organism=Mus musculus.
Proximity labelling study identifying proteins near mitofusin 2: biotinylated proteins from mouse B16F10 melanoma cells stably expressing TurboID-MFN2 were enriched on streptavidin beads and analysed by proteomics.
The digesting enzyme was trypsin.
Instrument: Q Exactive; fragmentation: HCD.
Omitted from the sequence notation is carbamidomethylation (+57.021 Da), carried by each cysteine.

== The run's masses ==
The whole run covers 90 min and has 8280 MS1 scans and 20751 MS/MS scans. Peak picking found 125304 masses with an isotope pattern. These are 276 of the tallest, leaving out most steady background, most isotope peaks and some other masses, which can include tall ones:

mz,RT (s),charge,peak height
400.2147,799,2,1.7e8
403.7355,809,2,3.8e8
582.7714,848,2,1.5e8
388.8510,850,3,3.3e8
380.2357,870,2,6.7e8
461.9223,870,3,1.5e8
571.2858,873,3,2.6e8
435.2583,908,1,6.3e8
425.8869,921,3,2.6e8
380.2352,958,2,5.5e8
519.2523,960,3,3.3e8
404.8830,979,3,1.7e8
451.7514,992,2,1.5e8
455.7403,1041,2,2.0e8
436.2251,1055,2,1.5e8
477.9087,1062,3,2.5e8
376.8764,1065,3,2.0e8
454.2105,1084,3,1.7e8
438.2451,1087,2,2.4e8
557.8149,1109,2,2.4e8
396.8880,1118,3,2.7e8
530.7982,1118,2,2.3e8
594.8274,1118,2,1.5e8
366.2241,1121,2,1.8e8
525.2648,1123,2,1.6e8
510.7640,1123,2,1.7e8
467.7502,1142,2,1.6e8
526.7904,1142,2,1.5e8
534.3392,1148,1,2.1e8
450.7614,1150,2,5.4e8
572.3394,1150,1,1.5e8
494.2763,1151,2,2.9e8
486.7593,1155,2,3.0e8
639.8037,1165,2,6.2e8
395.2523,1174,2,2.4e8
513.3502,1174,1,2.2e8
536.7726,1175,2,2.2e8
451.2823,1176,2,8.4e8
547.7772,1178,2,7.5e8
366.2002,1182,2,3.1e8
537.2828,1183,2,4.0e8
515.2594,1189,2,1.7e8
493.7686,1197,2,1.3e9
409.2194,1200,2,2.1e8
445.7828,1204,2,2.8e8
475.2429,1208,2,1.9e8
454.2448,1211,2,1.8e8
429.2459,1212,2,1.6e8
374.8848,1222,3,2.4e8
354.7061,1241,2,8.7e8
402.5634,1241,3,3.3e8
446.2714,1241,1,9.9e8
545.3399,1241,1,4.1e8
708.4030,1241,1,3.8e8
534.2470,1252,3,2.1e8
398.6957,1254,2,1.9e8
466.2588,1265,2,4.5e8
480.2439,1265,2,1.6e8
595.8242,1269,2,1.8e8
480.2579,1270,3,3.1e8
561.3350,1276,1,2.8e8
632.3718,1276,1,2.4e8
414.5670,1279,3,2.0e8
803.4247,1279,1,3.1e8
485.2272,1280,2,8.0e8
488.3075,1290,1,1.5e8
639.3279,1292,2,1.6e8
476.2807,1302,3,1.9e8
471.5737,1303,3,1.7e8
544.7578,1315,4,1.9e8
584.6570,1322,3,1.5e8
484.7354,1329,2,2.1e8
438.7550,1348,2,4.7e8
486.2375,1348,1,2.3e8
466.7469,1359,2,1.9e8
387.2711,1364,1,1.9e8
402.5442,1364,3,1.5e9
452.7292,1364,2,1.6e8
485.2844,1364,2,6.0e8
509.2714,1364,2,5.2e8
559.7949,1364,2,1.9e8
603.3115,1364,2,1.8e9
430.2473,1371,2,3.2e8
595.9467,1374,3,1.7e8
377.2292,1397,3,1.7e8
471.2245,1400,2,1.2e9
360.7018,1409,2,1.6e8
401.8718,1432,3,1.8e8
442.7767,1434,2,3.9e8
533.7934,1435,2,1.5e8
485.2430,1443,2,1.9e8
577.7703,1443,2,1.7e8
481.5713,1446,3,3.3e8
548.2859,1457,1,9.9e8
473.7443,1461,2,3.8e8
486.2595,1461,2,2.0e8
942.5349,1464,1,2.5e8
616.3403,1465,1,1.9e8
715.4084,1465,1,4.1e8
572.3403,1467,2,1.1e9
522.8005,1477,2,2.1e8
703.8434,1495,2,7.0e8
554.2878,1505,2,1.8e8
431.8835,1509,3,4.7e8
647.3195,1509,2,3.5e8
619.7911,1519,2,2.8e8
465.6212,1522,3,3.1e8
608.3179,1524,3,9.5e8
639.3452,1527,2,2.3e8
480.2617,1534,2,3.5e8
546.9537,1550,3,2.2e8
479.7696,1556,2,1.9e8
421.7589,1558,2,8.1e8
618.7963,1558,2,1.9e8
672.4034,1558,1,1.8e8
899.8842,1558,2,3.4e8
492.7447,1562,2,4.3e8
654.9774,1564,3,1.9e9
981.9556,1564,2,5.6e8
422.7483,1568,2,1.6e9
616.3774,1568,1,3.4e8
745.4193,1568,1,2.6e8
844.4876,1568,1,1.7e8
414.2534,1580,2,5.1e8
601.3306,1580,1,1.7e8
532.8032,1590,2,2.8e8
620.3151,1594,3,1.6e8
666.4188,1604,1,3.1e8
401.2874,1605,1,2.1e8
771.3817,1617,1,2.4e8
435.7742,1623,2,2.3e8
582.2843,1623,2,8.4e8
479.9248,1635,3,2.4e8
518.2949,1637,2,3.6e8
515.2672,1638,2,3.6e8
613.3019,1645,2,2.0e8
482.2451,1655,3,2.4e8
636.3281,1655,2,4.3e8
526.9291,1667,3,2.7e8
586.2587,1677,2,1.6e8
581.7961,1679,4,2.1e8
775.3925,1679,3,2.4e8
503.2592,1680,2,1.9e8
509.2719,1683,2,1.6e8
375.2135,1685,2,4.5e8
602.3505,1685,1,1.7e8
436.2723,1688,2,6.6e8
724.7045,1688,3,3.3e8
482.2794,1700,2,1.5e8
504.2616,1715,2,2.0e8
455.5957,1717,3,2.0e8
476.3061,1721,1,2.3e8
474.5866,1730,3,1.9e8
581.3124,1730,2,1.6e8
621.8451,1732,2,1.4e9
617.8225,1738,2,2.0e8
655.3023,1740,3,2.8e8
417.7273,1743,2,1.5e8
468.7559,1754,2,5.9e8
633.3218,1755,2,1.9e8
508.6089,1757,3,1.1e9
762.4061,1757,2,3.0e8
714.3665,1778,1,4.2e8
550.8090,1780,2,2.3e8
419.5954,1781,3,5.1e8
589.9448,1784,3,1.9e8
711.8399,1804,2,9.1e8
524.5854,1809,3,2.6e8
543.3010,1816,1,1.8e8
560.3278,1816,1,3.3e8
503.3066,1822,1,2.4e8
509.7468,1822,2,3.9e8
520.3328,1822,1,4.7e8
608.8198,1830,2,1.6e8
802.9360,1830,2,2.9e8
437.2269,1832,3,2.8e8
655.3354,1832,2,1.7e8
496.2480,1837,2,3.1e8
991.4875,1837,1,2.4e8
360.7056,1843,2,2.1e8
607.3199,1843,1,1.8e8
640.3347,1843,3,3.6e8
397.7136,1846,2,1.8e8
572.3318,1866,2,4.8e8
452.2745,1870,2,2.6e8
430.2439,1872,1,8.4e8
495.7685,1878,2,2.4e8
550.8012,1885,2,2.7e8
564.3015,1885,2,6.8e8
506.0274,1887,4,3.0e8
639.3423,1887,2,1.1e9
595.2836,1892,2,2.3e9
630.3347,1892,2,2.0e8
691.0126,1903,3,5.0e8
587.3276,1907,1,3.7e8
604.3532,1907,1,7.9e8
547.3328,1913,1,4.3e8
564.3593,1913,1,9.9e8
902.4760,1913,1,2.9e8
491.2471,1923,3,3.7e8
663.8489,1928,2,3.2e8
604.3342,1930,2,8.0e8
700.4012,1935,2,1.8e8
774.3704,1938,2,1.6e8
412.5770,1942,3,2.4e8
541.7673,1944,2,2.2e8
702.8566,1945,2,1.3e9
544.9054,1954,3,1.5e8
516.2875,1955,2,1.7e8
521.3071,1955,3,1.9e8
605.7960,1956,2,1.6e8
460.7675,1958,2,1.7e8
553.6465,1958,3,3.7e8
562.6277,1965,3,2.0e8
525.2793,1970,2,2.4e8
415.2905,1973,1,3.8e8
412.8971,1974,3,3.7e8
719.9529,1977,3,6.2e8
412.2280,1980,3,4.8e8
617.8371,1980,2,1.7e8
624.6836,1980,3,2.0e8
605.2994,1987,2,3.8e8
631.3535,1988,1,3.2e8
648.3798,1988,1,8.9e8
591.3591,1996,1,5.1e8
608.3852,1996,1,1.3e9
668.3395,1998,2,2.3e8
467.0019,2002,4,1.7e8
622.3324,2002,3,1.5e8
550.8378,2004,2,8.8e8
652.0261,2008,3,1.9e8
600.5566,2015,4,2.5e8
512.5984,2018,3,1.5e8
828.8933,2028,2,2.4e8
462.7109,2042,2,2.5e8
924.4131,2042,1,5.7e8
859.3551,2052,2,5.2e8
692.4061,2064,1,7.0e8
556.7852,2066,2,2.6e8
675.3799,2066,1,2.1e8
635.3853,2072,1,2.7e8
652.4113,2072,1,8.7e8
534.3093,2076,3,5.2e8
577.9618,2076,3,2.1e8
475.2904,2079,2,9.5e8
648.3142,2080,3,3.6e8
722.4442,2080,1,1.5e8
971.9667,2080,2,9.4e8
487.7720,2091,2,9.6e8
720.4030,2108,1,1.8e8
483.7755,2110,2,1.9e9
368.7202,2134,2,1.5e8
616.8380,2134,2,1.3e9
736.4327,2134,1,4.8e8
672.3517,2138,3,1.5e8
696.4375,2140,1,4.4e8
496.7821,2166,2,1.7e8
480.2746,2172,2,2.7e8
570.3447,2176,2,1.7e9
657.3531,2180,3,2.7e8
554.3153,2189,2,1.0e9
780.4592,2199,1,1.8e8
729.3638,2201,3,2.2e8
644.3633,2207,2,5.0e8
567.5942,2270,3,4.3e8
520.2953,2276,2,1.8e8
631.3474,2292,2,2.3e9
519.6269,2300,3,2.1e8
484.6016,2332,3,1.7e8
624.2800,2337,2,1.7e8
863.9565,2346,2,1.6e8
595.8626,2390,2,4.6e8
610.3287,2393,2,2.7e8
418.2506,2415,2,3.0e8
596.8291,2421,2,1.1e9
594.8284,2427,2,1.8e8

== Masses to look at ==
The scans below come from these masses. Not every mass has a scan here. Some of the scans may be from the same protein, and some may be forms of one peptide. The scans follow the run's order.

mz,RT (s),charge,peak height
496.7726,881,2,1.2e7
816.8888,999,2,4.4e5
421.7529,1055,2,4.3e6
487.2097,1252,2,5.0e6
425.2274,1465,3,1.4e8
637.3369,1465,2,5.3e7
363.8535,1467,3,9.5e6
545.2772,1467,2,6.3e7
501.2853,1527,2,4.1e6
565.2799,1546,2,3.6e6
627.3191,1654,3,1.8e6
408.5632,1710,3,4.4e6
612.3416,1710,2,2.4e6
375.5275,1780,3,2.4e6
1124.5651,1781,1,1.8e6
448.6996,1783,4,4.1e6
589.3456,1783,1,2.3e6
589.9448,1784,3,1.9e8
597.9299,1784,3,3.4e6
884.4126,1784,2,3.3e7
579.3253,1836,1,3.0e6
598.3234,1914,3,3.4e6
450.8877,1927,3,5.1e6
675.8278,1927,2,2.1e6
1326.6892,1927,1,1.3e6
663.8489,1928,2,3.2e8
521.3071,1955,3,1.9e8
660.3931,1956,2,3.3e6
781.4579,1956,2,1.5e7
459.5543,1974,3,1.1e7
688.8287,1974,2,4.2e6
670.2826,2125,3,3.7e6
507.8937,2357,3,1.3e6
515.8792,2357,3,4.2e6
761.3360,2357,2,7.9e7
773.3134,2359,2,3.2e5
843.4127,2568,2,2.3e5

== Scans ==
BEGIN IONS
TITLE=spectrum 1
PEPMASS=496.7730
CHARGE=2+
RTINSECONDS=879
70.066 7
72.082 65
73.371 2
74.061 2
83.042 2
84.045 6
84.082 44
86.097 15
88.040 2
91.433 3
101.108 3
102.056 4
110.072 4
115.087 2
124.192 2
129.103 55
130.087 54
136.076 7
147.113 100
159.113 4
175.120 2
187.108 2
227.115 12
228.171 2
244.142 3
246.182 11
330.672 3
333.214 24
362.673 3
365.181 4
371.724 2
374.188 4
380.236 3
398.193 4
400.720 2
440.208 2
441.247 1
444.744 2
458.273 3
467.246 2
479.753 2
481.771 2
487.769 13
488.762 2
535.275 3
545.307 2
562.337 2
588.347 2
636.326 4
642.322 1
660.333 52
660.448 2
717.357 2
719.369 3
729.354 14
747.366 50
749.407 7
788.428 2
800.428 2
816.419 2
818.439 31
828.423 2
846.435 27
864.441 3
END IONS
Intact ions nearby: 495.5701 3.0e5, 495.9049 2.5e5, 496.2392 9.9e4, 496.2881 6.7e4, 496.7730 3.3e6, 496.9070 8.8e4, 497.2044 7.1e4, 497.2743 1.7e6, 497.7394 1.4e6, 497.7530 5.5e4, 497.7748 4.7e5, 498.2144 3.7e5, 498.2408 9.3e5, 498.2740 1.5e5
Suggested sequence: SRLTSDSVK, probability 0.99
Peak assignments: 147.113: y(1)+; 72.082: immonium V; 129.103: y(1)-H2O+; 130.087: y(1)-NH3+; 660.333: b(6)+; 747.366: b(7)+; 84.082: immonium K-NH3; 818.439: a(8)+; 846.435: b(8)+; 333.214: y(3)+; 86.097: immonium L/I; 729.354: b(7)-H2O+; 487.769: p-H2O++; 227.115: b(2)-NH3+; 246.182: y(2)+; 749.407: y(7)+; 365.181: b(7)-H2O++; 159.113: int(SV-CO); 374.188: b(7)++; 636.326: y(6)+; 244.142: b(2)+; 719.369: a(7)+; 101.108: immonium K; 535.275: y(5)+; 330.672: b(6)++; 458.273: b(4)+; 74.061: immonium T; 545.307: b(5)+; 228.171: y(2)-H2O+; 828.423: b(8)-H2O+; 444.744: y(8)-NH3++; 187.108: int(SV); 88.040: immonium D; 642.322: b(6)-H2O+; 441.247: b(4)-NH3+

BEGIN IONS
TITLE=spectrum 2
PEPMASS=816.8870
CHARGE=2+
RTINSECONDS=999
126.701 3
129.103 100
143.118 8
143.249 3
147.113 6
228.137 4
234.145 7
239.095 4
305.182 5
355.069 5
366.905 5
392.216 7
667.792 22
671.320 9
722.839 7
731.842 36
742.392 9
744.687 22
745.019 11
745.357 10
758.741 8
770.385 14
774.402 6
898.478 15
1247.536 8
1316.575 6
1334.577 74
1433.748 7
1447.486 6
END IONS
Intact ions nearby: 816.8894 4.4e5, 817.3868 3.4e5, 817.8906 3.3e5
Suggested sequence: not identified

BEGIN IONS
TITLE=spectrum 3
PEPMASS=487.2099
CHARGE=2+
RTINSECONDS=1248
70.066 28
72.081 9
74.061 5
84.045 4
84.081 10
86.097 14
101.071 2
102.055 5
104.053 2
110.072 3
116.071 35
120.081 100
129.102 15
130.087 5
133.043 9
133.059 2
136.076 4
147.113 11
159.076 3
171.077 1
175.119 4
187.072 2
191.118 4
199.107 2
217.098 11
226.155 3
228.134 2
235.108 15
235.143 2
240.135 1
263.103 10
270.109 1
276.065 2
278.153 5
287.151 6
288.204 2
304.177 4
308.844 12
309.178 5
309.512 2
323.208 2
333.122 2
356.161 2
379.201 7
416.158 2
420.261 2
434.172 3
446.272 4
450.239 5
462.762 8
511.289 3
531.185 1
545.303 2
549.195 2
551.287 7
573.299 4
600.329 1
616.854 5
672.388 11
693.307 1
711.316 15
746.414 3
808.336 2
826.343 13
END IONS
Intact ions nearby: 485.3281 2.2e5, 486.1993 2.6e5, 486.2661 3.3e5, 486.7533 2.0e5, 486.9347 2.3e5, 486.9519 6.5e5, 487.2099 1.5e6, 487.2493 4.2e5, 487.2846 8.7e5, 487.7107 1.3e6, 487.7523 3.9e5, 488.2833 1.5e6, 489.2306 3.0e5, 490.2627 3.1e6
Suggested sequence: FDCTATMK, probability 0.99
Peak assignments: 120.081: immonium F; 235.108: a(2)+; 129.102: y(1)-H2O+; 711.316: y(6)+; 826.343: y(7)+; 147.113: y(1)+; 84.081: immonium K-NH3; 263.103: b(2)+; 133.043: immonium C(cam); 379.201: y(3)+; 551.287: y(5)+; 278.153: y(2)+; 130.087: y(1)-NH3+; 74.061: immonium T; 450.239: y(4)+; 434.172: int(CTAT); 104.053: immonium M; 276.065: int(DC); 356.161: y(6)++; 333.122: int(CTA); 808.336: y(7)-H2O+; 693.307: y(6)-H2O+

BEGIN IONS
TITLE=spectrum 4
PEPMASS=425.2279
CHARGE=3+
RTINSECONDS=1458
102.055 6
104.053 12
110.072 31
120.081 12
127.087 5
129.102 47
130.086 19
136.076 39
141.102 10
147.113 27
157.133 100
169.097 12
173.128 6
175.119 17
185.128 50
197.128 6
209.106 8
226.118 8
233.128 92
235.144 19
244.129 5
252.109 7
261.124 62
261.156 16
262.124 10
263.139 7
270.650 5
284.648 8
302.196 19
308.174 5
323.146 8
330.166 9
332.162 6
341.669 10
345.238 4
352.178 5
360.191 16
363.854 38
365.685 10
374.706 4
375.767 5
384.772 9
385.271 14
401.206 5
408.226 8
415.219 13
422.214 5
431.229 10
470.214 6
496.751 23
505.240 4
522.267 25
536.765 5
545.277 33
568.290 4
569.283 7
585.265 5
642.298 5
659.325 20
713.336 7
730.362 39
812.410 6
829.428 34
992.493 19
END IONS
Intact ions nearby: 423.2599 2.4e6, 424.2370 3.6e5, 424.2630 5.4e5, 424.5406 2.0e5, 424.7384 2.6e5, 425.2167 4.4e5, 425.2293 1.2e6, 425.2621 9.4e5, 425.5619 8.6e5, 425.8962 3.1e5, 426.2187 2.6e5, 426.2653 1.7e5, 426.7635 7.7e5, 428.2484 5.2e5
Suggested sequence: IAPYVAHNFNK, probability 0.99
Peak assignments: 157.133: a(2)+; 233.128: int(PY-CO); 261.124: int(PY); 185.128: b(2)+; 129.102: y(1)-H2O+; 730.362: y(6)+; 136.076: immonium Y; 363.854: y(9)+++; 829.428: y(7)+; 545.277: y(9)++; 110.072: immonium H; 147.113: y(1)+; 522.267: y(4)+; 496.751: y(8)++; 659.325: y(5)+; 235.144: int(YV-CO); 130.086: y(1)-NH3+; 992.493: y(8)+; 261.156: y(2)+; 360.191: int(PYV); 415.219: y(7)++; 169.097: int(AP); 120.081: immonium F; 141.102: int(AP-CO); 431.229: int(APYV); 365.685: y(6)++; 330.166: y(5)++; 323.146: int(AHN); 408.226: y(3)+; 263.139: int(YV); 713.336: y(6)-NH3+; 252.109: int(HN); 332.162: int(APY); 812.410: y(7)-NH3+; 470.214: int(AHNF); 422.214: int(VAHN); 308.174: int(VAH); 244.129: y(2)-NH3+; 536.765: y(9)-NH3++; 642.298: y(5)-NH3+; 568.290: int(PYVAH); 505.240: y(4)-NH3+

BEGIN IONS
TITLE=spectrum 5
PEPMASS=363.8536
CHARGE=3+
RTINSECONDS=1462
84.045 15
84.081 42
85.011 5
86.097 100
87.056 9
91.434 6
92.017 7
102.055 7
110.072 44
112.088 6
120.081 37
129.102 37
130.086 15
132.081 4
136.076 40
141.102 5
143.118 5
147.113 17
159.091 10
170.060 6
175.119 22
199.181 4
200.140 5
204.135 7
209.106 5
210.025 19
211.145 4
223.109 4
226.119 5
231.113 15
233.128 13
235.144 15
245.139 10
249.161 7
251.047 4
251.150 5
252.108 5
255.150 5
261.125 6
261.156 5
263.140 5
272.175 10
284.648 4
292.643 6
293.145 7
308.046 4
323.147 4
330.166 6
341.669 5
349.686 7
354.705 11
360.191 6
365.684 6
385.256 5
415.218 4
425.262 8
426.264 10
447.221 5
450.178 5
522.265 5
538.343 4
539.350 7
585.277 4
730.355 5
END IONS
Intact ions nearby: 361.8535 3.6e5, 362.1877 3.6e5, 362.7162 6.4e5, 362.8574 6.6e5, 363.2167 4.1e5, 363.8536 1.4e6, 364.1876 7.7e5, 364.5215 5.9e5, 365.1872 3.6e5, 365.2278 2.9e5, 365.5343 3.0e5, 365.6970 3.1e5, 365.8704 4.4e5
Relative to scan 4, the neutral mass is about 184.12 Da lighter. The two peak together, so the shorter may have broken off the longer in the ion source. Shared peaks include scan 4's y(1)+, y(2)+, y(4)+, y(5)++, y(6)+, y(6)++ and y(7)++.
Suggested sequence: PYVAHNFNK, probability 0.95
Peak assignments: 110.072: immonium H; 84.081: immonium K-NH3; 136.076: immonium Y; 120.081: immonium F; 129.102: y(1)-H2O+; 147.113: y(1)+; 130.086: y(1)-NH3+; 233.128: a(2)+; 87.056: immonium N; 360.191: b(3)+; 261.125: b(2)+; 330.166: y(5)++; 365.684: y(6)++; 730.355: y(6)+; 522.265: y(4)+; 341.669: b(6)++; 261.156: y(2)+; 284.648: b(5)++; 415.218: y(7)++; 323.147: int(AHN)

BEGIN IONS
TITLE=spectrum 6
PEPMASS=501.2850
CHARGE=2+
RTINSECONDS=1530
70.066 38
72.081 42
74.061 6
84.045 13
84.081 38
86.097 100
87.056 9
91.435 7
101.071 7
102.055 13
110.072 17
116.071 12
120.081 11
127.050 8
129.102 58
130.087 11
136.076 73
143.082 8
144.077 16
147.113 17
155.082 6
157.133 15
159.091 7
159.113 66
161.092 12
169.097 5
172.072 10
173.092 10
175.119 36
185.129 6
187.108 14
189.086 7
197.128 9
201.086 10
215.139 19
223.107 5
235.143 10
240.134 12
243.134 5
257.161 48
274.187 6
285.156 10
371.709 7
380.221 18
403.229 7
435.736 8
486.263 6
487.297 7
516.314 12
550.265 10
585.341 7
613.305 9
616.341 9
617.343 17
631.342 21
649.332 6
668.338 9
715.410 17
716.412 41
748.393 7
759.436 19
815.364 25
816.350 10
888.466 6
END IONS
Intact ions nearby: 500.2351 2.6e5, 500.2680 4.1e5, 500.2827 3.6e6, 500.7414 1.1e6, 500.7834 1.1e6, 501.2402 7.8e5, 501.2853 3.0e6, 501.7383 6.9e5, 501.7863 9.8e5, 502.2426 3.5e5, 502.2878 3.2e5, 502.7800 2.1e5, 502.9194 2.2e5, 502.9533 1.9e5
Suggested sequence: LEKDLIDR, probability 0.90
Peak assignments: 86.097: immonium L/I; 84.081: immonium K-NH3; 175.119: y(1)+; 631.342: y(5)+; 759.436: y(6)+; 215.139: a(2)+; 380.221: y(6)++; 102.055: immonium E; 84.045: immonium E-H2O; 516.314: y(4)+; 435.736: y(7)-H2O++; 403.229: y(3)+; 371.709: y(6)-NH3++; 243.134: b(2)+

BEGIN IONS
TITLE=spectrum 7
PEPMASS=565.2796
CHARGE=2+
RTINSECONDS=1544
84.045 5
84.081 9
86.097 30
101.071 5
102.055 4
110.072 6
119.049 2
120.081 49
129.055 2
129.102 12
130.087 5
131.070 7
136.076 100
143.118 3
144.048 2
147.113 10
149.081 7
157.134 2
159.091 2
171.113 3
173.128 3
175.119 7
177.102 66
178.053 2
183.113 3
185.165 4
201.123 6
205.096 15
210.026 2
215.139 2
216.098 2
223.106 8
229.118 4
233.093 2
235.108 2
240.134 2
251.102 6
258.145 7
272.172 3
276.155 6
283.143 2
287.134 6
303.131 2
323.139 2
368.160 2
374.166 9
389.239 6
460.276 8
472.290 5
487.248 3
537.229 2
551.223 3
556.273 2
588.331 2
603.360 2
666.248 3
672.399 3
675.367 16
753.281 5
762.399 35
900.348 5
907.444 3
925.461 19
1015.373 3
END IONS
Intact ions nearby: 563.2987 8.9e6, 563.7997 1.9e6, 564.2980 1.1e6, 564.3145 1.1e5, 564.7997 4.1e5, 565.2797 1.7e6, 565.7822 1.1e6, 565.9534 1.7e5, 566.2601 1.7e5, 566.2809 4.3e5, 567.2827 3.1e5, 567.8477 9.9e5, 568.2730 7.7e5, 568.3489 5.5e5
Suggested sequence: GFYSSQAIEK, probability 0.99
Peak assignments: 136.076: immonium Y; 177.102: a(2)+; 120.081: immonium F; 762.399: y(7)+; 86.097: immonium L/I; 925.461: y(8)+; 675.367: y(6)+; 205.096: b(2)+; 129.102: y(1)-H2O+; 147.113: y(1)+; 374.166: int(SSQA); 84.081: immonium K-NH3; 460.276: y(4)+; 223.106: int(YS-CO); 258.145: y(2)-H2O+; 389.239: y(3)+; 276.155: y(2)+; 287.134: int(SQA); 251.102: int(YS); 130.087: y(1)-NH3+; 101.071: immonium Q; 84.045: immonium E-H2O; 102.055: immonium E; 907.444: y(8)-H2O+; 588.331: y(5)+; 303.131: int(SSQ); 233.093: int(YS-H2O); 556.273: p-H2O++; 216.098: int(SQ); 368.160: b(3)+

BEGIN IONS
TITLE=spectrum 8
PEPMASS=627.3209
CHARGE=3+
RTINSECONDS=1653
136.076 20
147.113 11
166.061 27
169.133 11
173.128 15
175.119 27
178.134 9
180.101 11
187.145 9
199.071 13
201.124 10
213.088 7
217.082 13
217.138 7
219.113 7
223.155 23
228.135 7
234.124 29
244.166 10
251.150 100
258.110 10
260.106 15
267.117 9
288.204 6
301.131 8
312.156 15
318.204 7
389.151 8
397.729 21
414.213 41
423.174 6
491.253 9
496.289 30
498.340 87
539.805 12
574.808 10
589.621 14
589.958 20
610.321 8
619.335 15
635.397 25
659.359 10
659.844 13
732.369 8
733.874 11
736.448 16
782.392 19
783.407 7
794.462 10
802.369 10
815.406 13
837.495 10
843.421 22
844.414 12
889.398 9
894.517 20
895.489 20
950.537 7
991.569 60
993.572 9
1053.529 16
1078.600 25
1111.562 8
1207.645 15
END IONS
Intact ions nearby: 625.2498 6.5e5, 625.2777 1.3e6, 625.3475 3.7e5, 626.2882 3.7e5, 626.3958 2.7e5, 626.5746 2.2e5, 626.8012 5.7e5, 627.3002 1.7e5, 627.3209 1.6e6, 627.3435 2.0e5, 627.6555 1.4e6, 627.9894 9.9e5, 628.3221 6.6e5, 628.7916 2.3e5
Suggested sequence: LHYMQESPGTTHPLLR, probability 0.99
Peak assignments: 251.150: b(2)+; 498.340: y(4)+; 991.569: y(9)+; 414.213: b(3)+; 496.289: y(9)++; 175.119: y(1)+; 635.397: y(5)+; 1078.600: y(10)+; 223.155: a(2)+; 894.517: y(8)+; 136.076: immonium Y; 736.448: y(6)+; 1207.645: y(11)+; 260.106: int(MQ); 199.071: int(ES-H2O); 815.406: y(14)++; 659.844: y(12)-NH3++; 217.082: int(ES); 844.414: b(15)-H2O++; 539.805: y(10)++; 733.874: y(13)++; 837.495: y(7)+; 258.110: int(QE); 301.131: int(HY); 389.151: int(MQE); 318.204: y(5)++; 423.174: int(YMQ); 288.204: y(2)+

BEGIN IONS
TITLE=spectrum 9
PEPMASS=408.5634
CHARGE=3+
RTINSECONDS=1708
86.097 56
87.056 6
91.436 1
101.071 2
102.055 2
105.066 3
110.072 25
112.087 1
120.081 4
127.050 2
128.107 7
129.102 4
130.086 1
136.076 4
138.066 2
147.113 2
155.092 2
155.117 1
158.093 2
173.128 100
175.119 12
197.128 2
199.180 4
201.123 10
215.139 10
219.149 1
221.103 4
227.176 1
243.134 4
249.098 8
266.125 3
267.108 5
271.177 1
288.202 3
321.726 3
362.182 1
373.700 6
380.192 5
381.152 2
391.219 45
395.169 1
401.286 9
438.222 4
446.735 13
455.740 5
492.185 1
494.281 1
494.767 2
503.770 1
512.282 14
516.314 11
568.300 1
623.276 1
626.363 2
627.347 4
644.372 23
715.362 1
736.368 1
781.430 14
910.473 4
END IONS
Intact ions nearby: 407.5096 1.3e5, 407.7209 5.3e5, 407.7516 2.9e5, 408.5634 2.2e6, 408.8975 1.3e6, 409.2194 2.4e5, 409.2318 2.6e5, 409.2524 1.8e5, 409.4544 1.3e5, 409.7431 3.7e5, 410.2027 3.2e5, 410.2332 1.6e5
Suggested sequence: SIIEHQDLLR, probability 0.99
Peak assignments: 173.128: a(2)+; 86.097: immonium L/I; 391.219: y(6)++; 110.072: immonium H; 644.372: y(5)+; 512.282: y(8)++; 781.430: y(6)+; 446.735: y(7)-H2O++; 175.119: y(1)+; 516.314: y(4)+; 215.139: int(IE-CO); 201.123: b(2)+; 401.286: y(3)+; 249.098: int(EH-H2O); 455.740: y(7)++; 267.108: int(EH); 380.192: int(IEH); 910.473: y(7)+; 243.134: int(IE); 199.180: int(II-CO); 627.347: y(5)-NH3+; 288.202: y(2)+; 266.125: int(HQ); 158.093: y(1)-NH3+; 381.152: int(HQD); 626.363: y(5)-H2O+; 102.055: immonium E; 101.071: immonium Q; 503.770: y(8)-NH3++; 362.182: int(IEH-H2O); 271.177: y(2)-NH3+; 227.176: int(II); 112.087: immonium R-NH3; 395.169: int(EHQ)

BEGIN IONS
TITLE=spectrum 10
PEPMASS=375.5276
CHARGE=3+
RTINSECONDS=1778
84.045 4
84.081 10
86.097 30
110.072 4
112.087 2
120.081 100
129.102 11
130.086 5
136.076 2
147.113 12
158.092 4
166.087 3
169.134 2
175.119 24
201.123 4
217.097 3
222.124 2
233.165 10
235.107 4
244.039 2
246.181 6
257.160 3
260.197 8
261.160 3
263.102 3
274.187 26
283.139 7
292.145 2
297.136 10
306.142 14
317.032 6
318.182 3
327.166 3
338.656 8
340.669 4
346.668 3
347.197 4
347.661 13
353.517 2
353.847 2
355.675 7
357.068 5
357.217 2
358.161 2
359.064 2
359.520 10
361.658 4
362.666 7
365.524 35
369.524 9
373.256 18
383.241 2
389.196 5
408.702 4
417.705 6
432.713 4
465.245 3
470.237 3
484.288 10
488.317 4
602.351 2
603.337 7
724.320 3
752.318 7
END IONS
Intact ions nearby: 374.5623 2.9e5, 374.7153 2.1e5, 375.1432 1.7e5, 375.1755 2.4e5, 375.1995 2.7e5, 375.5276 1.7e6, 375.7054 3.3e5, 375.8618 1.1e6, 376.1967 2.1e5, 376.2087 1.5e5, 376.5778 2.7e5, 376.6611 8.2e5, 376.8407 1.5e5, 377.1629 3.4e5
Suggested sequence: FIGPSPEVVR and an aluminium ion in place of three protons (+23.958 Da), position not fixed by the fragments, probability 0.90
Peak assignments: 120.081: immonium F; 86.097: immonium L/I; 274.187: y(2)+; 175.119: y(1)+; 373.256: y(3)+; 233.165: a(2)+; 369.524: p-H2O+++; 752.318: b(7)+; 355.675: y(6)++; 432.713: y(8)++; 158.092: y(1)-NH3+; 724.320: a(7)+; 257.160: y(2)-NH3+; 318.182: b(3)+; 261.160: b(2)+; 346.668: y(6)-H2O++; 112.087: immonium R-NH3

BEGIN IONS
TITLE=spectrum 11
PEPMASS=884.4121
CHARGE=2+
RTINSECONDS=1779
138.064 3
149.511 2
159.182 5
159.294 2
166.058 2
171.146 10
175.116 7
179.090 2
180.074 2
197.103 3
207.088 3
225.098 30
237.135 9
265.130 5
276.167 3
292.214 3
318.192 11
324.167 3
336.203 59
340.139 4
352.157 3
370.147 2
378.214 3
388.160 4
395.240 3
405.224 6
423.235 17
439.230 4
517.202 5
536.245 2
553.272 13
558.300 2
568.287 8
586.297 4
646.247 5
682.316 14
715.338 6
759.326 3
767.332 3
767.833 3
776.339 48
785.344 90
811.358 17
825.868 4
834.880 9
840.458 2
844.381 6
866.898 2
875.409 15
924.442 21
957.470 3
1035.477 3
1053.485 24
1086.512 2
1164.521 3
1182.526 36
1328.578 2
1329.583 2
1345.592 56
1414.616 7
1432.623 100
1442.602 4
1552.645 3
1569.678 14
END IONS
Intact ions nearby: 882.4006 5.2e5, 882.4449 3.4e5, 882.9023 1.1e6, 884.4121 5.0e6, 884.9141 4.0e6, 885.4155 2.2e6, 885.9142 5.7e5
Suggested sequence: VVHSYEELEENYTR, probability 0.99
Peak assignments: 1432.623: y(11)+; 785.344: y(12)++; 336.203: b(3)+; 1345.592: y(10)+; 776.339: y(12)-H2O++; 1182.526: y(9)+; 225.098: int(HS); 1053.485: y(8)+; 924.442: y(7)+; 811.358: y(6)+; 423.235: b(4)+; 875.409: p-H2O++; 682.316: y(5)+; 1569.678: y(12)+; 553.272: y(4)+; 318.192: b(3)-H2O+; 171.146: a(2)+; 834.880: y(13)++; 237.135: int(VH); 568.287: b(5)-H2O+; 1414.616: y(11)-H2O+; 175.116: y(1)+; 715.338: b(6)+; 844.381: b(7)+; 405.224: b(4)-H2O+; 517.202: int(HSYE); 586.297: b(5)+; 439.230: y(3)+; 825.868: y(13)-H2O++; 388.160: int(HSY); 197.103: int(HS-CO); 276.167: y(2)+; 207.088: int(HS-H2O); 395.240: a(4)+; 957.470: b(8)+; 1035.477: y(8)-H2O+; 324.167: int(VHS); 1552.645: y(12)-NH3+; 1164.521: y(9)-H2O+; 558.300: a(5)+; 1086.512: b(9)+; 536.245: y(4)-NH3+

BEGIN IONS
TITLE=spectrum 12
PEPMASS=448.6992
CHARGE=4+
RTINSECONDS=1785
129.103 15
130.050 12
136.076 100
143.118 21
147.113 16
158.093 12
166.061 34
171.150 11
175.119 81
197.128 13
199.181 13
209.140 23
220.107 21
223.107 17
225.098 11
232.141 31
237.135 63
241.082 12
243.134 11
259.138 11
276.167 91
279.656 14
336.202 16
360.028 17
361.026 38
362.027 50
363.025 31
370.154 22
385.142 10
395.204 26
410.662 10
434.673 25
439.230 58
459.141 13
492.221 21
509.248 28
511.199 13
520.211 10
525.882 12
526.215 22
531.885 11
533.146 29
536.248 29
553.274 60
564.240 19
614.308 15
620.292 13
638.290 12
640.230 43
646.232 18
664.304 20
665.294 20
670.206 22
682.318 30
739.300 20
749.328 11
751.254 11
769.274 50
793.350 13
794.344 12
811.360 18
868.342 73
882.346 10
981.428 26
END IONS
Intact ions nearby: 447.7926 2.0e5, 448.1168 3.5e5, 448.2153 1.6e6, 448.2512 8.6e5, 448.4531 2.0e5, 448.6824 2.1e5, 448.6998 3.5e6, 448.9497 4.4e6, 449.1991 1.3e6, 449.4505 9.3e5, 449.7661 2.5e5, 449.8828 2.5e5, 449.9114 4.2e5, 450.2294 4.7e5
Compared with scan 11, this peptide measures about 23.96 Da heavier. Shared peaks include scan 11's b(3)+, y(1)+, y(2)+, y(3)+, y(4)+, y(5)+ and y(6)+. Moved by the same mass: that scan's b(6)+ to 739.300, b(7)+ to 868.342, b(8)+ to 981.428.
Suggested sequence: VVHSYEELEENYTR, carrying an aluminium ion in place of three protons (+23.958 Da) at an undetermined site, probability 0.90
Peak assignments: 136.076: immonium Y; 276.167: y(2)+; 175.119: y(1)+; 868.342: b(7)+; 237.135: int(VH); 553.274: y(4)+; 439.230: y(3)+; 682.318: y(5)+; 533.146: int(SYE(al)E); 536.248: y(4)-NH3+; 981.428: b(8)+; 434.673: b(7)++; 209.140: int(VH-CO); 370.154: b(6)++; 665.294: y(5)-NH3+; 664.304: y(5)-H2O+; 739.300: b(6)+; 811.360: y(6)+; 336.202: b(3)+; 793.350: y(6)-H2O+; 158.093: y(1)-NH3+; 171.150: a(2)+; 531.885: y(12)+++; 259.138: y(2)-NH3+; 225.098: int(HS); 243.134: int(EL)

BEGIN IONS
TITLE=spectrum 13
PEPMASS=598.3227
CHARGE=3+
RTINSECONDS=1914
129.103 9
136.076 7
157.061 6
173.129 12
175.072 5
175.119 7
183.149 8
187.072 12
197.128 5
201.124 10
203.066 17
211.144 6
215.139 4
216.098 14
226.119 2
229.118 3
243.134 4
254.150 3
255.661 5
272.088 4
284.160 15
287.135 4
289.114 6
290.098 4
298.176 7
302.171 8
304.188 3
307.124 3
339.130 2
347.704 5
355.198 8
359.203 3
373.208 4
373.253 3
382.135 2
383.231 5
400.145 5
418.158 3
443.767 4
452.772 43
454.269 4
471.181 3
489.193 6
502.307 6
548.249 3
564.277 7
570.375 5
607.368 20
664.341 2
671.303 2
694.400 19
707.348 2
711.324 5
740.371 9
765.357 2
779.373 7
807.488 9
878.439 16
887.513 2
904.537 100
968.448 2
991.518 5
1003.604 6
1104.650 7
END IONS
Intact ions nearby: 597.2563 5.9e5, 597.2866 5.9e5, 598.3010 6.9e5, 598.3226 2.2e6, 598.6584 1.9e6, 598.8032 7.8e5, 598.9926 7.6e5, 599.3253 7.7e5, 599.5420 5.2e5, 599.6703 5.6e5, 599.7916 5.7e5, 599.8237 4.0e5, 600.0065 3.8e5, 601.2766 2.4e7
Suggested sequence: SDSQASLTVPLSPHVVR, probability 0.99
Peak assignments: 904.537: y(8)+; 452.772: y(8)++; 607.368: y(5)+; 694.400: y(6)+; 203.066: b(2)+; 284.160: int(SLT-H2O); 216.098: int(SQ); 173.129: int(SL-CO); 201.124: int(SL); 807.488: y(7)+; 183.149: int(PL-CO); 302.171: int(SLT); 175.119: y(1)+; 1104.650: y(10)+; 298.176: int(TVP); 1003.604: y(9)+; 502.307: y(9)++; 489.193: b(5)+; 211.144: int(PL); 175.072: a(2)+; 400.145: b(4)-H2O+; 347.704: y(6)++; 197.128: int(VP); 255.661: y(4)++; 290.098: b(3)+; 215.139: int(LT); 443.767: y(8)-H2O++; 373.208: int(ASLT); 272.088: b(3)-H2O+; 287.135: int(SQA); 471.181: b(5)-H2O+; 304.188: y(5)++; 418.158: b(4)+; 373.253: y(3)+; 671.303: b(7)-H2O+; 887.513: y(8)-NH3+

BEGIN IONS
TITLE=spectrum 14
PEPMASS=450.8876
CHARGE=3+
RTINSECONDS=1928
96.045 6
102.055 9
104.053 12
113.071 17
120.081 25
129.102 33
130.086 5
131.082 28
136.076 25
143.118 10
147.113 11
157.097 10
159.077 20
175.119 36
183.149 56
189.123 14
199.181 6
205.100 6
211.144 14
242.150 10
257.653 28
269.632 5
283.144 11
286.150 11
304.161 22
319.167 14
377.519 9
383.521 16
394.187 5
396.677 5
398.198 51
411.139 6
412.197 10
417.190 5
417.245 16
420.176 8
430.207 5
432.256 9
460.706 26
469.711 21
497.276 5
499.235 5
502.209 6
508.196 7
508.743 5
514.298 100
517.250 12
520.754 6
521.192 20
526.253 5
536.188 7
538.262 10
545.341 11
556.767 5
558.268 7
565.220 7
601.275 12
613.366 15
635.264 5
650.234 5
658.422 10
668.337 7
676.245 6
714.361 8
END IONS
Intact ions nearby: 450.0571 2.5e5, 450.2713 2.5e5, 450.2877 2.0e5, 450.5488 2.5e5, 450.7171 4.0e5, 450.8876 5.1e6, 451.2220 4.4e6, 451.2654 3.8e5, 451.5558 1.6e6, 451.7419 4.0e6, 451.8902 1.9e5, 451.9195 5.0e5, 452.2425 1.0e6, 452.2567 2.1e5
Suggested sequence: GTPLDTEVPLER, carrying an aluminium ion in place of three protons (+23.958 Da) at an undetermined site, probability 0.90
Peak assignments: 514.298: y(4)+; 398.198: y(10)+++; 175.119: y(1)+; 257.653: y(4)++; 131.082: a(2)+; 304.161: y(2)+; 159.077: b(2)+; 417.245: y(3)+; 613.366: y(5)+; 286.150: y(2)-H2O+; 102.055: immonium E; 497.276: y(4)-NH3+

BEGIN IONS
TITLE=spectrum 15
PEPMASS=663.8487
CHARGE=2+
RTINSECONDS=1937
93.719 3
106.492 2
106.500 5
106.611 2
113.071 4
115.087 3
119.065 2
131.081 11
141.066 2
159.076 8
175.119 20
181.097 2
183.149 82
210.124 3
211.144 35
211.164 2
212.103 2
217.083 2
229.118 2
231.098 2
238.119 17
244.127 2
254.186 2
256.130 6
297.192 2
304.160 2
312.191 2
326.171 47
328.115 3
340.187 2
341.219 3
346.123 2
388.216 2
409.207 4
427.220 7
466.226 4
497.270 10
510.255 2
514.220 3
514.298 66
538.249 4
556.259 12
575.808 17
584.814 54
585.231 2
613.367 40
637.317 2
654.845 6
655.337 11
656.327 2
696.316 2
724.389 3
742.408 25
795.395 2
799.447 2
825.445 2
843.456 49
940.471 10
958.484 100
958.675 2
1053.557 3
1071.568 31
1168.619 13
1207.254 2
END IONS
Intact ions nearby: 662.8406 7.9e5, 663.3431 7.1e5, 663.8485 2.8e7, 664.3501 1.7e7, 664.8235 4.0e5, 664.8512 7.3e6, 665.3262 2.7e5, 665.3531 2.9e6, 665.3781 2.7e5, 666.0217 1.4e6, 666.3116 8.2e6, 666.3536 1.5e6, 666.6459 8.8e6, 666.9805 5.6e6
Against scan 14, the neutral mass is about 23.96 Da lighter. Recurring here: that scan's b(2)+, y(1)+, y(2)+, y(4)+ and y(5)+.
Suggested sequence: GTPLDTEVPLER, probability 0.99
Peak assignments: 958.484: y(8)+; 183.149: int(PL-CO); 514.298: y(4)+; 584.814: y(10)++; 843.456: y(7)+; 326.171: int(PLD); 613.367: y(5)+; 211.144: int(PL); 1071.568: y(9)+; 742.408: y(6)+; 175.119: y(1)+; 575.808: y(10)-H2O++; 238.119: b(3)-H2O+; 1168.619: y(10)+; 556.259: int(PLDTE); 655.337: p-NH3++; 131.081: a(2)+; 497.270: y(4)-NH3+; 940.471: y(8)-H2O+; 159.076: b(2)+; 427.220: int(TPLD); 654.845: p-H2O++; 256.130: b(3)+; 466.226: b(5)-H2O+; 1053.557: y(9)-H2O+; 328.115: int(DTE-H2O); 696.316: b(7)-H2O+; 340.187: int(PLE); 217.083: int(DT); 346.123: int(DTE); 312.191: int(TPL); 795.395: b(8)-H2O+; 141.066: b(2)-H2O+; 231.098: int(TE); 825.445: y(7)-H2O+; 229.118: int(LD); 304.160: y(2)+

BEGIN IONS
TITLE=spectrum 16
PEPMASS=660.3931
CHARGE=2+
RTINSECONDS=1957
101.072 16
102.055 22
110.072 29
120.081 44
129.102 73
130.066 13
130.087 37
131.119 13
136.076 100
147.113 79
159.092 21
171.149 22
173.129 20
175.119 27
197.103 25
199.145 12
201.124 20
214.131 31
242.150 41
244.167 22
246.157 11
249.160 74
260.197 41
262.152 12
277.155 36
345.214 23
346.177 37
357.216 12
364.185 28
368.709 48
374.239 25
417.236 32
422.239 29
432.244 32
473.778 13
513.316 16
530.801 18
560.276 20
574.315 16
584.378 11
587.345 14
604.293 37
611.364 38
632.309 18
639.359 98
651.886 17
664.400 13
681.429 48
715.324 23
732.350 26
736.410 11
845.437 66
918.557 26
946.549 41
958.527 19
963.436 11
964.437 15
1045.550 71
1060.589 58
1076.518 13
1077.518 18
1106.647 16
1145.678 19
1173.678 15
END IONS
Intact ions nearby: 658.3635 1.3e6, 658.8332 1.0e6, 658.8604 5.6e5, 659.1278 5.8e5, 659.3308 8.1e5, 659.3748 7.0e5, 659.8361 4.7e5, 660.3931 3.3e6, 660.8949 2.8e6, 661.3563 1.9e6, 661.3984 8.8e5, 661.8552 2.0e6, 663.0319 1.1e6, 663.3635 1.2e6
Suggested sequence: GRPGASLPPLNLK, probability 0.99
Peak assignments: 639.359: b(7)+; 147.113: y(1)+; 129.102: y(1)-H2O+; 1060.589: b(11)+; 368.709: b(8)++; 681.429: y(6)+; 946.549: b(10)+; 260.197: y(2)+; 611.364: a(7)+; 130.087: y(1)-NH3+; 417.236: b(9)++; 214.131: b(2)+; 422.239: int(PPLN); 918.557: a(10)+; 197.103: b(2)-NH3+; 374.239: y(3)+; 1145.678: a(12)+; 530.801: b(11)++; 651.886: p-NH3++; 1106.647: y(11)+; 1173.678: b(12)+; 587.345: b(12)++; 473.778: b(10)++; 664.400: y(6)-NH3+; 357.216: y(3)-NH3+; 584.378: y(5)+; 736.410: b(8)+

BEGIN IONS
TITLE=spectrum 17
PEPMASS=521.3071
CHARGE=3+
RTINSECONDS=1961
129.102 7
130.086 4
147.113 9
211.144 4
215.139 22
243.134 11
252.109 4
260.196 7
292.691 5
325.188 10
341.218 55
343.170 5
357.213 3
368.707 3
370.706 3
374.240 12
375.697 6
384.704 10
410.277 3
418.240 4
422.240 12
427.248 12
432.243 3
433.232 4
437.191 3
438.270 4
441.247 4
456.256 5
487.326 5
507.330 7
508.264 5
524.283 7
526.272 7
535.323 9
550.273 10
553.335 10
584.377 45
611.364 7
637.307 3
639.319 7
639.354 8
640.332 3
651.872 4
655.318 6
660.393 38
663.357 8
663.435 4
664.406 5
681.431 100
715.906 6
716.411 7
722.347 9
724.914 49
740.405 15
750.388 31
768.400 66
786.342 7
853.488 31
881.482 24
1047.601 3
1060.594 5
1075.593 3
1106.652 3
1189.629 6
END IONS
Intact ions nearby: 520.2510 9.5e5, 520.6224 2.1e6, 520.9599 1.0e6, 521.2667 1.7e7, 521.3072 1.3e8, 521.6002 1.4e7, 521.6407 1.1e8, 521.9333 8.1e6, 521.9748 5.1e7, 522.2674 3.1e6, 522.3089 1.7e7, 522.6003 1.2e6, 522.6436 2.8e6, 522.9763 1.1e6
Compared with scan 16, this peptide measures about 242.13 Da heavier. The two peak together, so the shorter may have broken off the longer in the ion source. Shared peaks include that scan's y(1)+, y(2)+, y(3)+, y(5)+, y(6)+ and y(11)+. Shifted by that mass: scan 16's b(2)+ to 456.256 (b(4)+ here), b(7)+ to 881.482 (b(9)+ here).
Suggested sequence: IEGRPGASLPPLNLK, probability 0.99
Peak assignments: 681.431: y(6)+; 768.400: b(8)+; 341.218: y(6)++; 724.914: y(14)++; 584.377: y(5)+; 660.393: y(13)++; 853.488: a(9)+; 750.388: b(8)-H2O+; 881.482: b(9)+; 215.139: a(2)+; 740.405: a(8)+; 374.240: y(3)+; 422.240: int(PPLN); 243.134: b(2)+; 325.188: int(PLN); 384.704: b(8)++; 147.113: y(1)+; 535.323: int(PPLNL); 663.357: b(7)-H2O+; 260.196: y(2)+; 129.102: y(1)-H2O+; 716.411: y(14)-H2O++ isotope; 375.697: b(8)-H2O++; 715.906: y(14)-H2O++; 664.406: y(6)-NH3+; 292.691: y(5)++; 487.326: y(4)+; 456.256: b(4)+; 343.170: int(EGR); 130.086: y(1)-NH3+; 438.270: int(PLNL); 441.247: b(9)++; 211.144: int(LP); 1075.593: b(11)+; 432.243: b(9)-H2O++; 1047.601: a(11)+; 1106.652: y(11)+; 357.213: y(3)-NH3+

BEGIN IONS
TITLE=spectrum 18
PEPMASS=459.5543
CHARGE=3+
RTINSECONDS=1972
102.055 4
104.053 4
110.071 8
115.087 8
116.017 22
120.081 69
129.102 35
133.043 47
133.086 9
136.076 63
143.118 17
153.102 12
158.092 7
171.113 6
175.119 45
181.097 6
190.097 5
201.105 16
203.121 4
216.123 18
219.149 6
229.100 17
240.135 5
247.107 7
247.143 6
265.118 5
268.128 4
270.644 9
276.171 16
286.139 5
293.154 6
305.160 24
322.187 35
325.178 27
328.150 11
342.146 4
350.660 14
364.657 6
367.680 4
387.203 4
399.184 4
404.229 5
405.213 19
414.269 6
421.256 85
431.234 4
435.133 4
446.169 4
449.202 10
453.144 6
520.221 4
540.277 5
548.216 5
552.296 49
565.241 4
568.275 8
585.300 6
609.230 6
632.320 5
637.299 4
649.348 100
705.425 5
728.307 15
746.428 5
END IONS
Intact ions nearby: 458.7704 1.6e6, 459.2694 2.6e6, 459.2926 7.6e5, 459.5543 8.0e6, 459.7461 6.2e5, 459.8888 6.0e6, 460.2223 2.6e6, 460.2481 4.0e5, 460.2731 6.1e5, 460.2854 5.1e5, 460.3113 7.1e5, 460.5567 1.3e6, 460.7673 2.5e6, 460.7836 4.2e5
Suggested sequence: FKEYCPMVFR, probability 0.98
Peak assignments: 649.348: y(5)+; 421.256: y(3)+; 120.081: immonium F; 136.076: immonium Y; 552.296: y(4)+; 133.043: immonium C(cam); 175.119: y(1)+; 322.187: y(2)+; 325.178: y(5)++; 305.160: y(2)-NH3+; 405.213: b(3)+; 229.100: int(PM); 201.105: int(PM-CO); 276.171: b(2)+; 728.307: b(5)+; 568.275: b(4)+; 158.092: y(1)-NH3+; 219.149: int(VF-CO); 247.143: int(VF); 453.144: int(EYC); 364.657: b(5)++; 404.229: y(3)-NH3+; 632.320: y(5)-NH3+; 387.203: b(3)-H2O+; 435.133: int(EYC-H2O); 102.055: immonium E; 104.053: immonium M

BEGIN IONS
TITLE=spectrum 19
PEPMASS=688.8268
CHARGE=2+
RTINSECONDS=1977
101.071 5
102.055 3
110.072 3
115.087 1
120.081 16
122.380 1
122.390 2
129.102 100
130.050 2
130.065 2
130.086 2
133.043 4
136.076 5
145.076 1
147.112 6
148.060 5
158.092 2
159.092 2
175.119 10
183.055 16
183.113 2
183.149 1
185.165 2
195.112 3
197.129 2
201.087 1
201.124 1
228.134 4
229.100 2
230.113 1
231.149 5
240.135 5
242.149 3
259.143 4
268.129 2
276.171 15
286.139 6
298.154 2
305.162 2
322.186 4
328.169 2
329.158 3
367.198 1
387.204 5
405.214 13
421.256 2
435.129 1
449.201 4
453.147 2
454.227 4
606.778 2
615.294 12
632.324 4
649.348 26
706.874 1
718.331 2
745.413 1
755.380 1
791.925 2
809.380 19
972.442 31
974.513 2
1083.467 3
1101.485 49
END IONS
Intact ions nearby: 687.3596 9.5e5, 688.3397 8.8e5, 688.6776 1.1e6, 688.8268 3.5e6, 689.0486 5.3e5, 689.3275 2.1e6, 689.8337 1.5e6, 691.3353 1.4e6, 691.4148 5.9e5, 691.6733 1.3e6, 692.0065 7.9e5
Same neutral mass as scan 18, in a different charge state and at about the same time. Shared peaks include scan 18's b(2)+, b(3)+, y(1)+, y(2)+, y(3)+ and y(5)+.
Suggested sequence: FKEYCPMVFR, probability 0.99
Peak assignments: 1101.485: y(8)+; 972.442: y(7)+; 649.348: y(5)+; 809.380: y(6)+; 120.081: immonium F; 276.171: b(2)+; 405.214: b(3)+; 615.294: y(9)++; 175.119: y(1)+; 136.076: immonium Y; 387.204: b(3)-H2O+; 322.186: y(2)+; 133.043: immonium C(cam); 259.143: b(2)-NH3+; 632.324: y(5)-NH3+; 1083.467: y(8)-H2O+; 102.055: immonium E; 229.100: int(PM); 328.169: int(PMV); 421.256: y(3)+; 305.162: y(2)-NH3+; 453.147: int(EYC); 158.092: y(1)-NH3+; 606.778: y(9)-NH3++

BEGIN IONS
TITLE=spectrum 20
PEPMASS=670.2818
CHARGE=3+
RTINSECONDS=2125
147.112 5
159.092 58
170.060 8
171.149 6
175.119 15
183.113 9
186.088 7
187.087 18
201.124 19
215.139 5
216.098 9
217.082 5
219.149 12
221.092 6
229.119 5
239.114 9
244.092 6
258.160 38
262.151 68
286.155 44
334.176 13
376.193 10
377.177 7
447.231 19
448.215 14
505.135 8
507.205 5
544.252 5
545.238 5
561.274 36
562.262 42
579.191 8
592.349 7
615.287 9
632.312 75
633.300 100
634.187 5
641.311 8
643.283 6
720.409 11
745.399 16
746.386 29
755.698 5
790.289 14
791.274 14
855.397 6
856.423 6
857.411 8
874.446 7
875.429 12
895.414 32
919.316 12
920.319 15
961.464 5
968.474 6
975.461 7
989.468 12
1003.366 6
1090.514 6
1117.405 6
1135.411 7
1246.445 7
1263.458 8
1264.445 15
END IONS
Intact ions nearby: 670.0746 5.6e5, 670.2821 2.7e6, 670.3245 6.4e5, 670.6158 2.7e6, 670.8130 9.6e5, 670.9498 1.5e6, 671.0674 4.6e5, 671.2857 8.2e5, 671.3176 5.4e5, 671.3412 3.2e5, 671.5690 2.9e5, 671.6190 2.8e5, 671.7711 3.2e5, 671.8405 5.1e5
Suggested sequence: none found

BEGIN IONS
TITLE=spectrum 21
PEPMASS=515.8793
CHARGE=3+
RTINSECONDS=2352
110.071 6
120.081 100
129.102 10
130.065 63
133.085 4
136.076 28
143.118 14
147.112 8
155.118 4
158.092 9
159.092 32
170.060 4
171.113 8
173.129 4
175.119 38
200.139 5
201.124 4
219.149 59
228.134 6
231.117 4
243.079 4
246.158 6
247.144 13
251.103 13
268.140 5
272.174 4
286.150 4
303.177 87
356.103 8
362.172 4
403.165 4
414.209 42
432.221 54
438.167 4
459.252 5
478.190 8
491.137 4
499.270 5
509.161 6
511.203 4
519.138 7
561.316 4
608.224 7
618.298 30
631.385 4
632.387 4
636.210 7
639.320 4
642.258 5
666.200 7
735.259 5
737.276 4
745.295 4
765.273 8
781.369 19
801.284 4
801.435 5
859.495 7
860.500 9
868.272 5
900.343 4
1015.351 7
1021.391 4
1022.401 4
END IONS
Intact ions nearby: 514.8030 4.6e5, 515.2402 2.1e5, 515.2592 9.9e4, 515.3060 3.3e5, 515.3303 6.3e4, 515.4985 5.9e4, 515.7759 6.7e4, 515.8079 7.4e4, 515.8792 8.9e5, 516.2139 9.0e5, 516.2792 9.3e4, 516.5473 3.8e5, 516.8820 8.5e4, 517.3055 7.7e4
Suggested sequence: VFDYSEYWEGAR, carrying an aluminium ion in place of three protons (+23.958 Da) at an undetermined site, probability 0.90
Peak assignments: 120.081: immonium F; 303.177: y(3)+; 219.149: a(2)+; 432.221: y(4)+; 414.209: y(4)-H2O+; 175.119: y(1)+; 159.092: immonium W; 618.298: y(5)+; 136.076: immonium Y; 781.369: y(6)+; 247.144: b(2)+; 251.103: int(YS); 158.092: y(1)-NH3+; 765.273: b(6)+; 246.158: y(2)+; 511.203: y(8)++; 286.150: y(3)-NH3+; 1022.401: y(8)+ isotope; 362.172: b(3)+; 1021.391: y(8)+; 737.276: a(6)+

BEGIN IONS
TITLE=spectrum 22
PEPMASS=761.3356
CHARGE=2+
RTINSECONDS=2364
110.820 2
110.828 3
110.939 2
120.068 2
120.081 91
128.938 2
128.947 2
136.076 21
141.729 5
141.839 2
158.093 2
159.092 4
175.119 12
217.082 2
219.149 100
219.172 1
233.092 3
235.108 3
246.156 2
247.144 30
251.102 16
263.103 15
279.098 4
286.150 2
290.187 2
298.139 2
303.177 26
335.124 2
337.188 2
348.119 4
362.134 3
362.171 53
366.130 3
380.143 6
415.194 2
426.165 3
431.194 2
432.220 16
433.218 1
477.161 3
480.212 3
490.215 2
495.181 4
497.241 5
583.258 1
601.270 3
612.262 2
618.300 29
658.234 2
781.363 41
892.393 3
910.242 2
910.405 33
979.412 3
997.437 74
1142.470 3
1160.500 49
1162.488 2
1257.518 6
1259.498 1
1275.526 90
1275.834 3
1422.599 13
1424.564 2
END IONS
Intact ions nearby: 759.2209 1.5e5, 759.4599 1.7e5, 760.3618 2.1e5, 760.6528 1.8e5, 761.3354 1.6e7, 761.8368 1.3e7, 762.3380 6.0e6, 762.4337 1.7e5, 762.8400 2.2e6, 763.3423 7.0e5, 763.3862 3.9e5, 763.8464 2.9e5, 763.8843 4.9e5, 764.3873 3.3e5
Against scan 21, this peptide measures about 23.96 Da lighter. The peaks in common include scan 21's b(2)+, b(3)+, y(1)+, y(2)+, y(3)+, y(4)+, y(5)+ and y(6)+. Moved by the same mass: that scan's y(8)+ to 997.437.
Suggested sequence: VFDYSEYWEGAR, probability 0.99
Peak assignments: 219.149: a(2)+; 120.081: immonium F; 1275.526: y(10)+; 997.437: y(8)+; 362.171: b(3)+; 1160.500: y(9)+; 781.363: y(6)+; 910.405: y(7)+; 247.144: b(2)+; 618.300: y(5)+; 303.177: y(3)+; 136.076: immonium Y; 432.220: y(4)+; 251.102: int(YS); 263.103: int(FD); 1422.599: y(11)+; 175.119: y(1)+; 1257.518: y(10)-H2O+; 380.143: int(YSE); 279.098: int(DY); 348.119: int(DYS-H2O); 159.092: immonium W; 426.165: int(FDY); 235.108: int(FD-CO); 601.270: y(5)-NH3+; 366.130: int(DYS); 362.134: int(YSE-H2O); 892.393: y(7)-H2O+; 233.092: int(YS-H2O); 246.156: y(2)+; 286.150: y(3)-NH3+; 217.082: int(SE); 158.093: y(1)-NH3+; 415.194: y(4)-NH3+; 490.215: y(8)-H2O++; 612.262: b(5)+

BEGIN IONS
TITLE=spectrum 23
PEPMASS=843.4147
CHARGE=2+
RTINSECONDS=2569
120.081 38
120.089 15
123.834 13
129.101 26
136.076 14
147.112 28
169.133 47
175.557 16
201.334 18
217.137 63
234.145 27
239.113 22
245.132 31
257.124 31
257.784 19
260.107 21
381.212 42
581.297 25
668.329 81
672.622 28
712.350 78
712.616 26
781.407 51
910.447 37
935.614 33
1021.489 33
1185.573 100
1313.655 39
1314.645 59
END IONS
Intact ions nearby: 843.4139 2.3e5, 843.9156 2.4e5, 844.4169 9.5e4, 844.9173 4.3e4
Suggested sequence: IMQQFQELSAEFSK, probability 0.99
Peak assignments: 1185.573: y(10)+; 668.329: y(6)+; 712.350: y(12)-H2O++; 217.137: a(2)+; 781.407: y(7)+; 381.212: y(3)+; 1313.655: y(11)+; 120.081: immonium F; 910.447: y(8)+; 1021.489: y(9)-NH3+; 245.132: b(2)+; 257.124: int(QQ); 147.112: y(1)+; 234.145: y(2)+; 129.101: y(1)-H2O+; 581.297: y(5)+; 260.107: int(MQ)

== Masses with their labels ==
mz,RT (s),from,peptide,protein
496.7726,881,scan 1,SRLTSDSVK,Pc
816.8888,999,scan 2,unknown,-
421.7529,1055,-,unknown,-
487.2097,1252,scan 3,FDCTATMK,Pc
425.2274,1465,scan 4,IAPYVAHNFNK,Pc
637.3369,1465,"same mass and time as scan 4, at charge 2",IAPYVAHNFNK,Pc
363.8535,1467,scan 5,PYVAHNFNK,Pc
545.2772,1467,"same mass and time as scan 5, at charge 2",PYVAHNFNK,Pc
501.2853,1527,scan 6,LEKDLIDR,Pc
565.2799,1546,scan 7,GFYSSQAIEK,Smcr8
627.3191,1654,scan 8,LHYMQESPGTTHPLLR,Smcr8
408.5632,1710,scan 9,SIIEHQDLLR,Smcr8
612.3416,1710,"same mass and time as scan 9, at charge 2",SIIEHQDLLR,Smcr8
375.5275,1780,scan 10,"FIGPSPEVVR plus an aluminium ion in place of three protons (+23.958 Da), site not determined",Pc
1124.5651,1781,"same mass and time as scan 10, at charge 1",FIGPSPEVVR with an aluminium ion in place of three protons (+23.958 Da) (unlocalised),Pc
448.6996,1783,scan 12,VVHSYEELEENYTR with an aluminium ion in place of three protons (+23.958 Da) (unlocalised),Pc
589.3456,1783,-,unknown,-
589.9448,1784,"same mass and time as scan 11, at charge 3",VVHSYEELEENYTR,Pc
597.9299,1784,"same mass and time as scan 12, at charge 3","VVHSYEELEENYTR plus an aluminium ion in place of three protons (+23.958 Da), site not determined",Pc
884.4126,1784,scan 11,VVHSYEELEENYTR,Pc
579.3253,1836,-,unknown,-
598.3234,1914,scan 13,SDSQASLTVPLSPHVVR,Smcr8
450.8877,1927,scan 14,"GTPLDTEVPLER plus an aluminium ion in place of three protons (+23.958 Da), site not determined",Pc
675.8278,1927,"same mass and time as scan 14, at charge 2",GTPLDTEVPLER + an aluminium ion in place of three protons (+23.958 Da) (site open),Pc
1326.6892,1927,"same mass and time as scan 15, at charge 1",GTPLDTEVPLER,Pc
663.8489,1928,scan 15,GTPLDTEVPLER,Pc
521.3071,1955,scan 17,IEGRPGASLPPLNLK,Pc
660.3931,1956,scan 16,GRPGASLPPLNLK,Pc
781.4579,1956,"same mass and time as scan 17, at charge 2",IEGRPGASLPPLNLK,Pc
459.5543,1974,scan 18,FKEYCPMVFR,Pip4k2b (or a close relative)
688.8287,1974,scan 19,FKEYCPMVFR,Pip4k2b (or a close relative)
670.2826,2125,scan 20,unknown,-
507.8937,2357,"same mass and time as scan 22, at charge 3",VFDYSEYWEGAR,Pc
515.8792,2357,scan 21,VFDYSEYWEGAR with an aluminium ion in place of three protons (+23.958 Da); the site is not settled,Pc
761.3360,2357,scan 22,VFDYSEYWEGAR,Pc
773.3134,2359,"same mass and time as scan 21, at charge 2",VFDYSEYWEGAR with an aluminium ion in place of three protons (+23.958 Da) (unlocalised),Pc
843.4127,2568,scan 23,IMQQFQELSAEFSK,Smcr8

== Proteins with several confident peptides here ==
- Scans 1, 3, 4, 5, 6, 10, 11, 12, 14, 15, 16, 17, 21 and 22: 11 peptides of Pyruvate carboxylase, mitochondrial (Pc, Q05920). These scans cover residues 138-147, 206-219, 289-297, 590-600, 819-842, 848-855, 974-988 and 990-997 of its 1178 residues.
- Scans 7, 8, 9, 13 and 23: 5 peptides of Guanine nucleotide exchange protein SMCR8 (Smcr8, Q3UMB5). These scans cover residues 165-178, 223-232, 242-251, 486-502 and 909-924 of its 935 residues.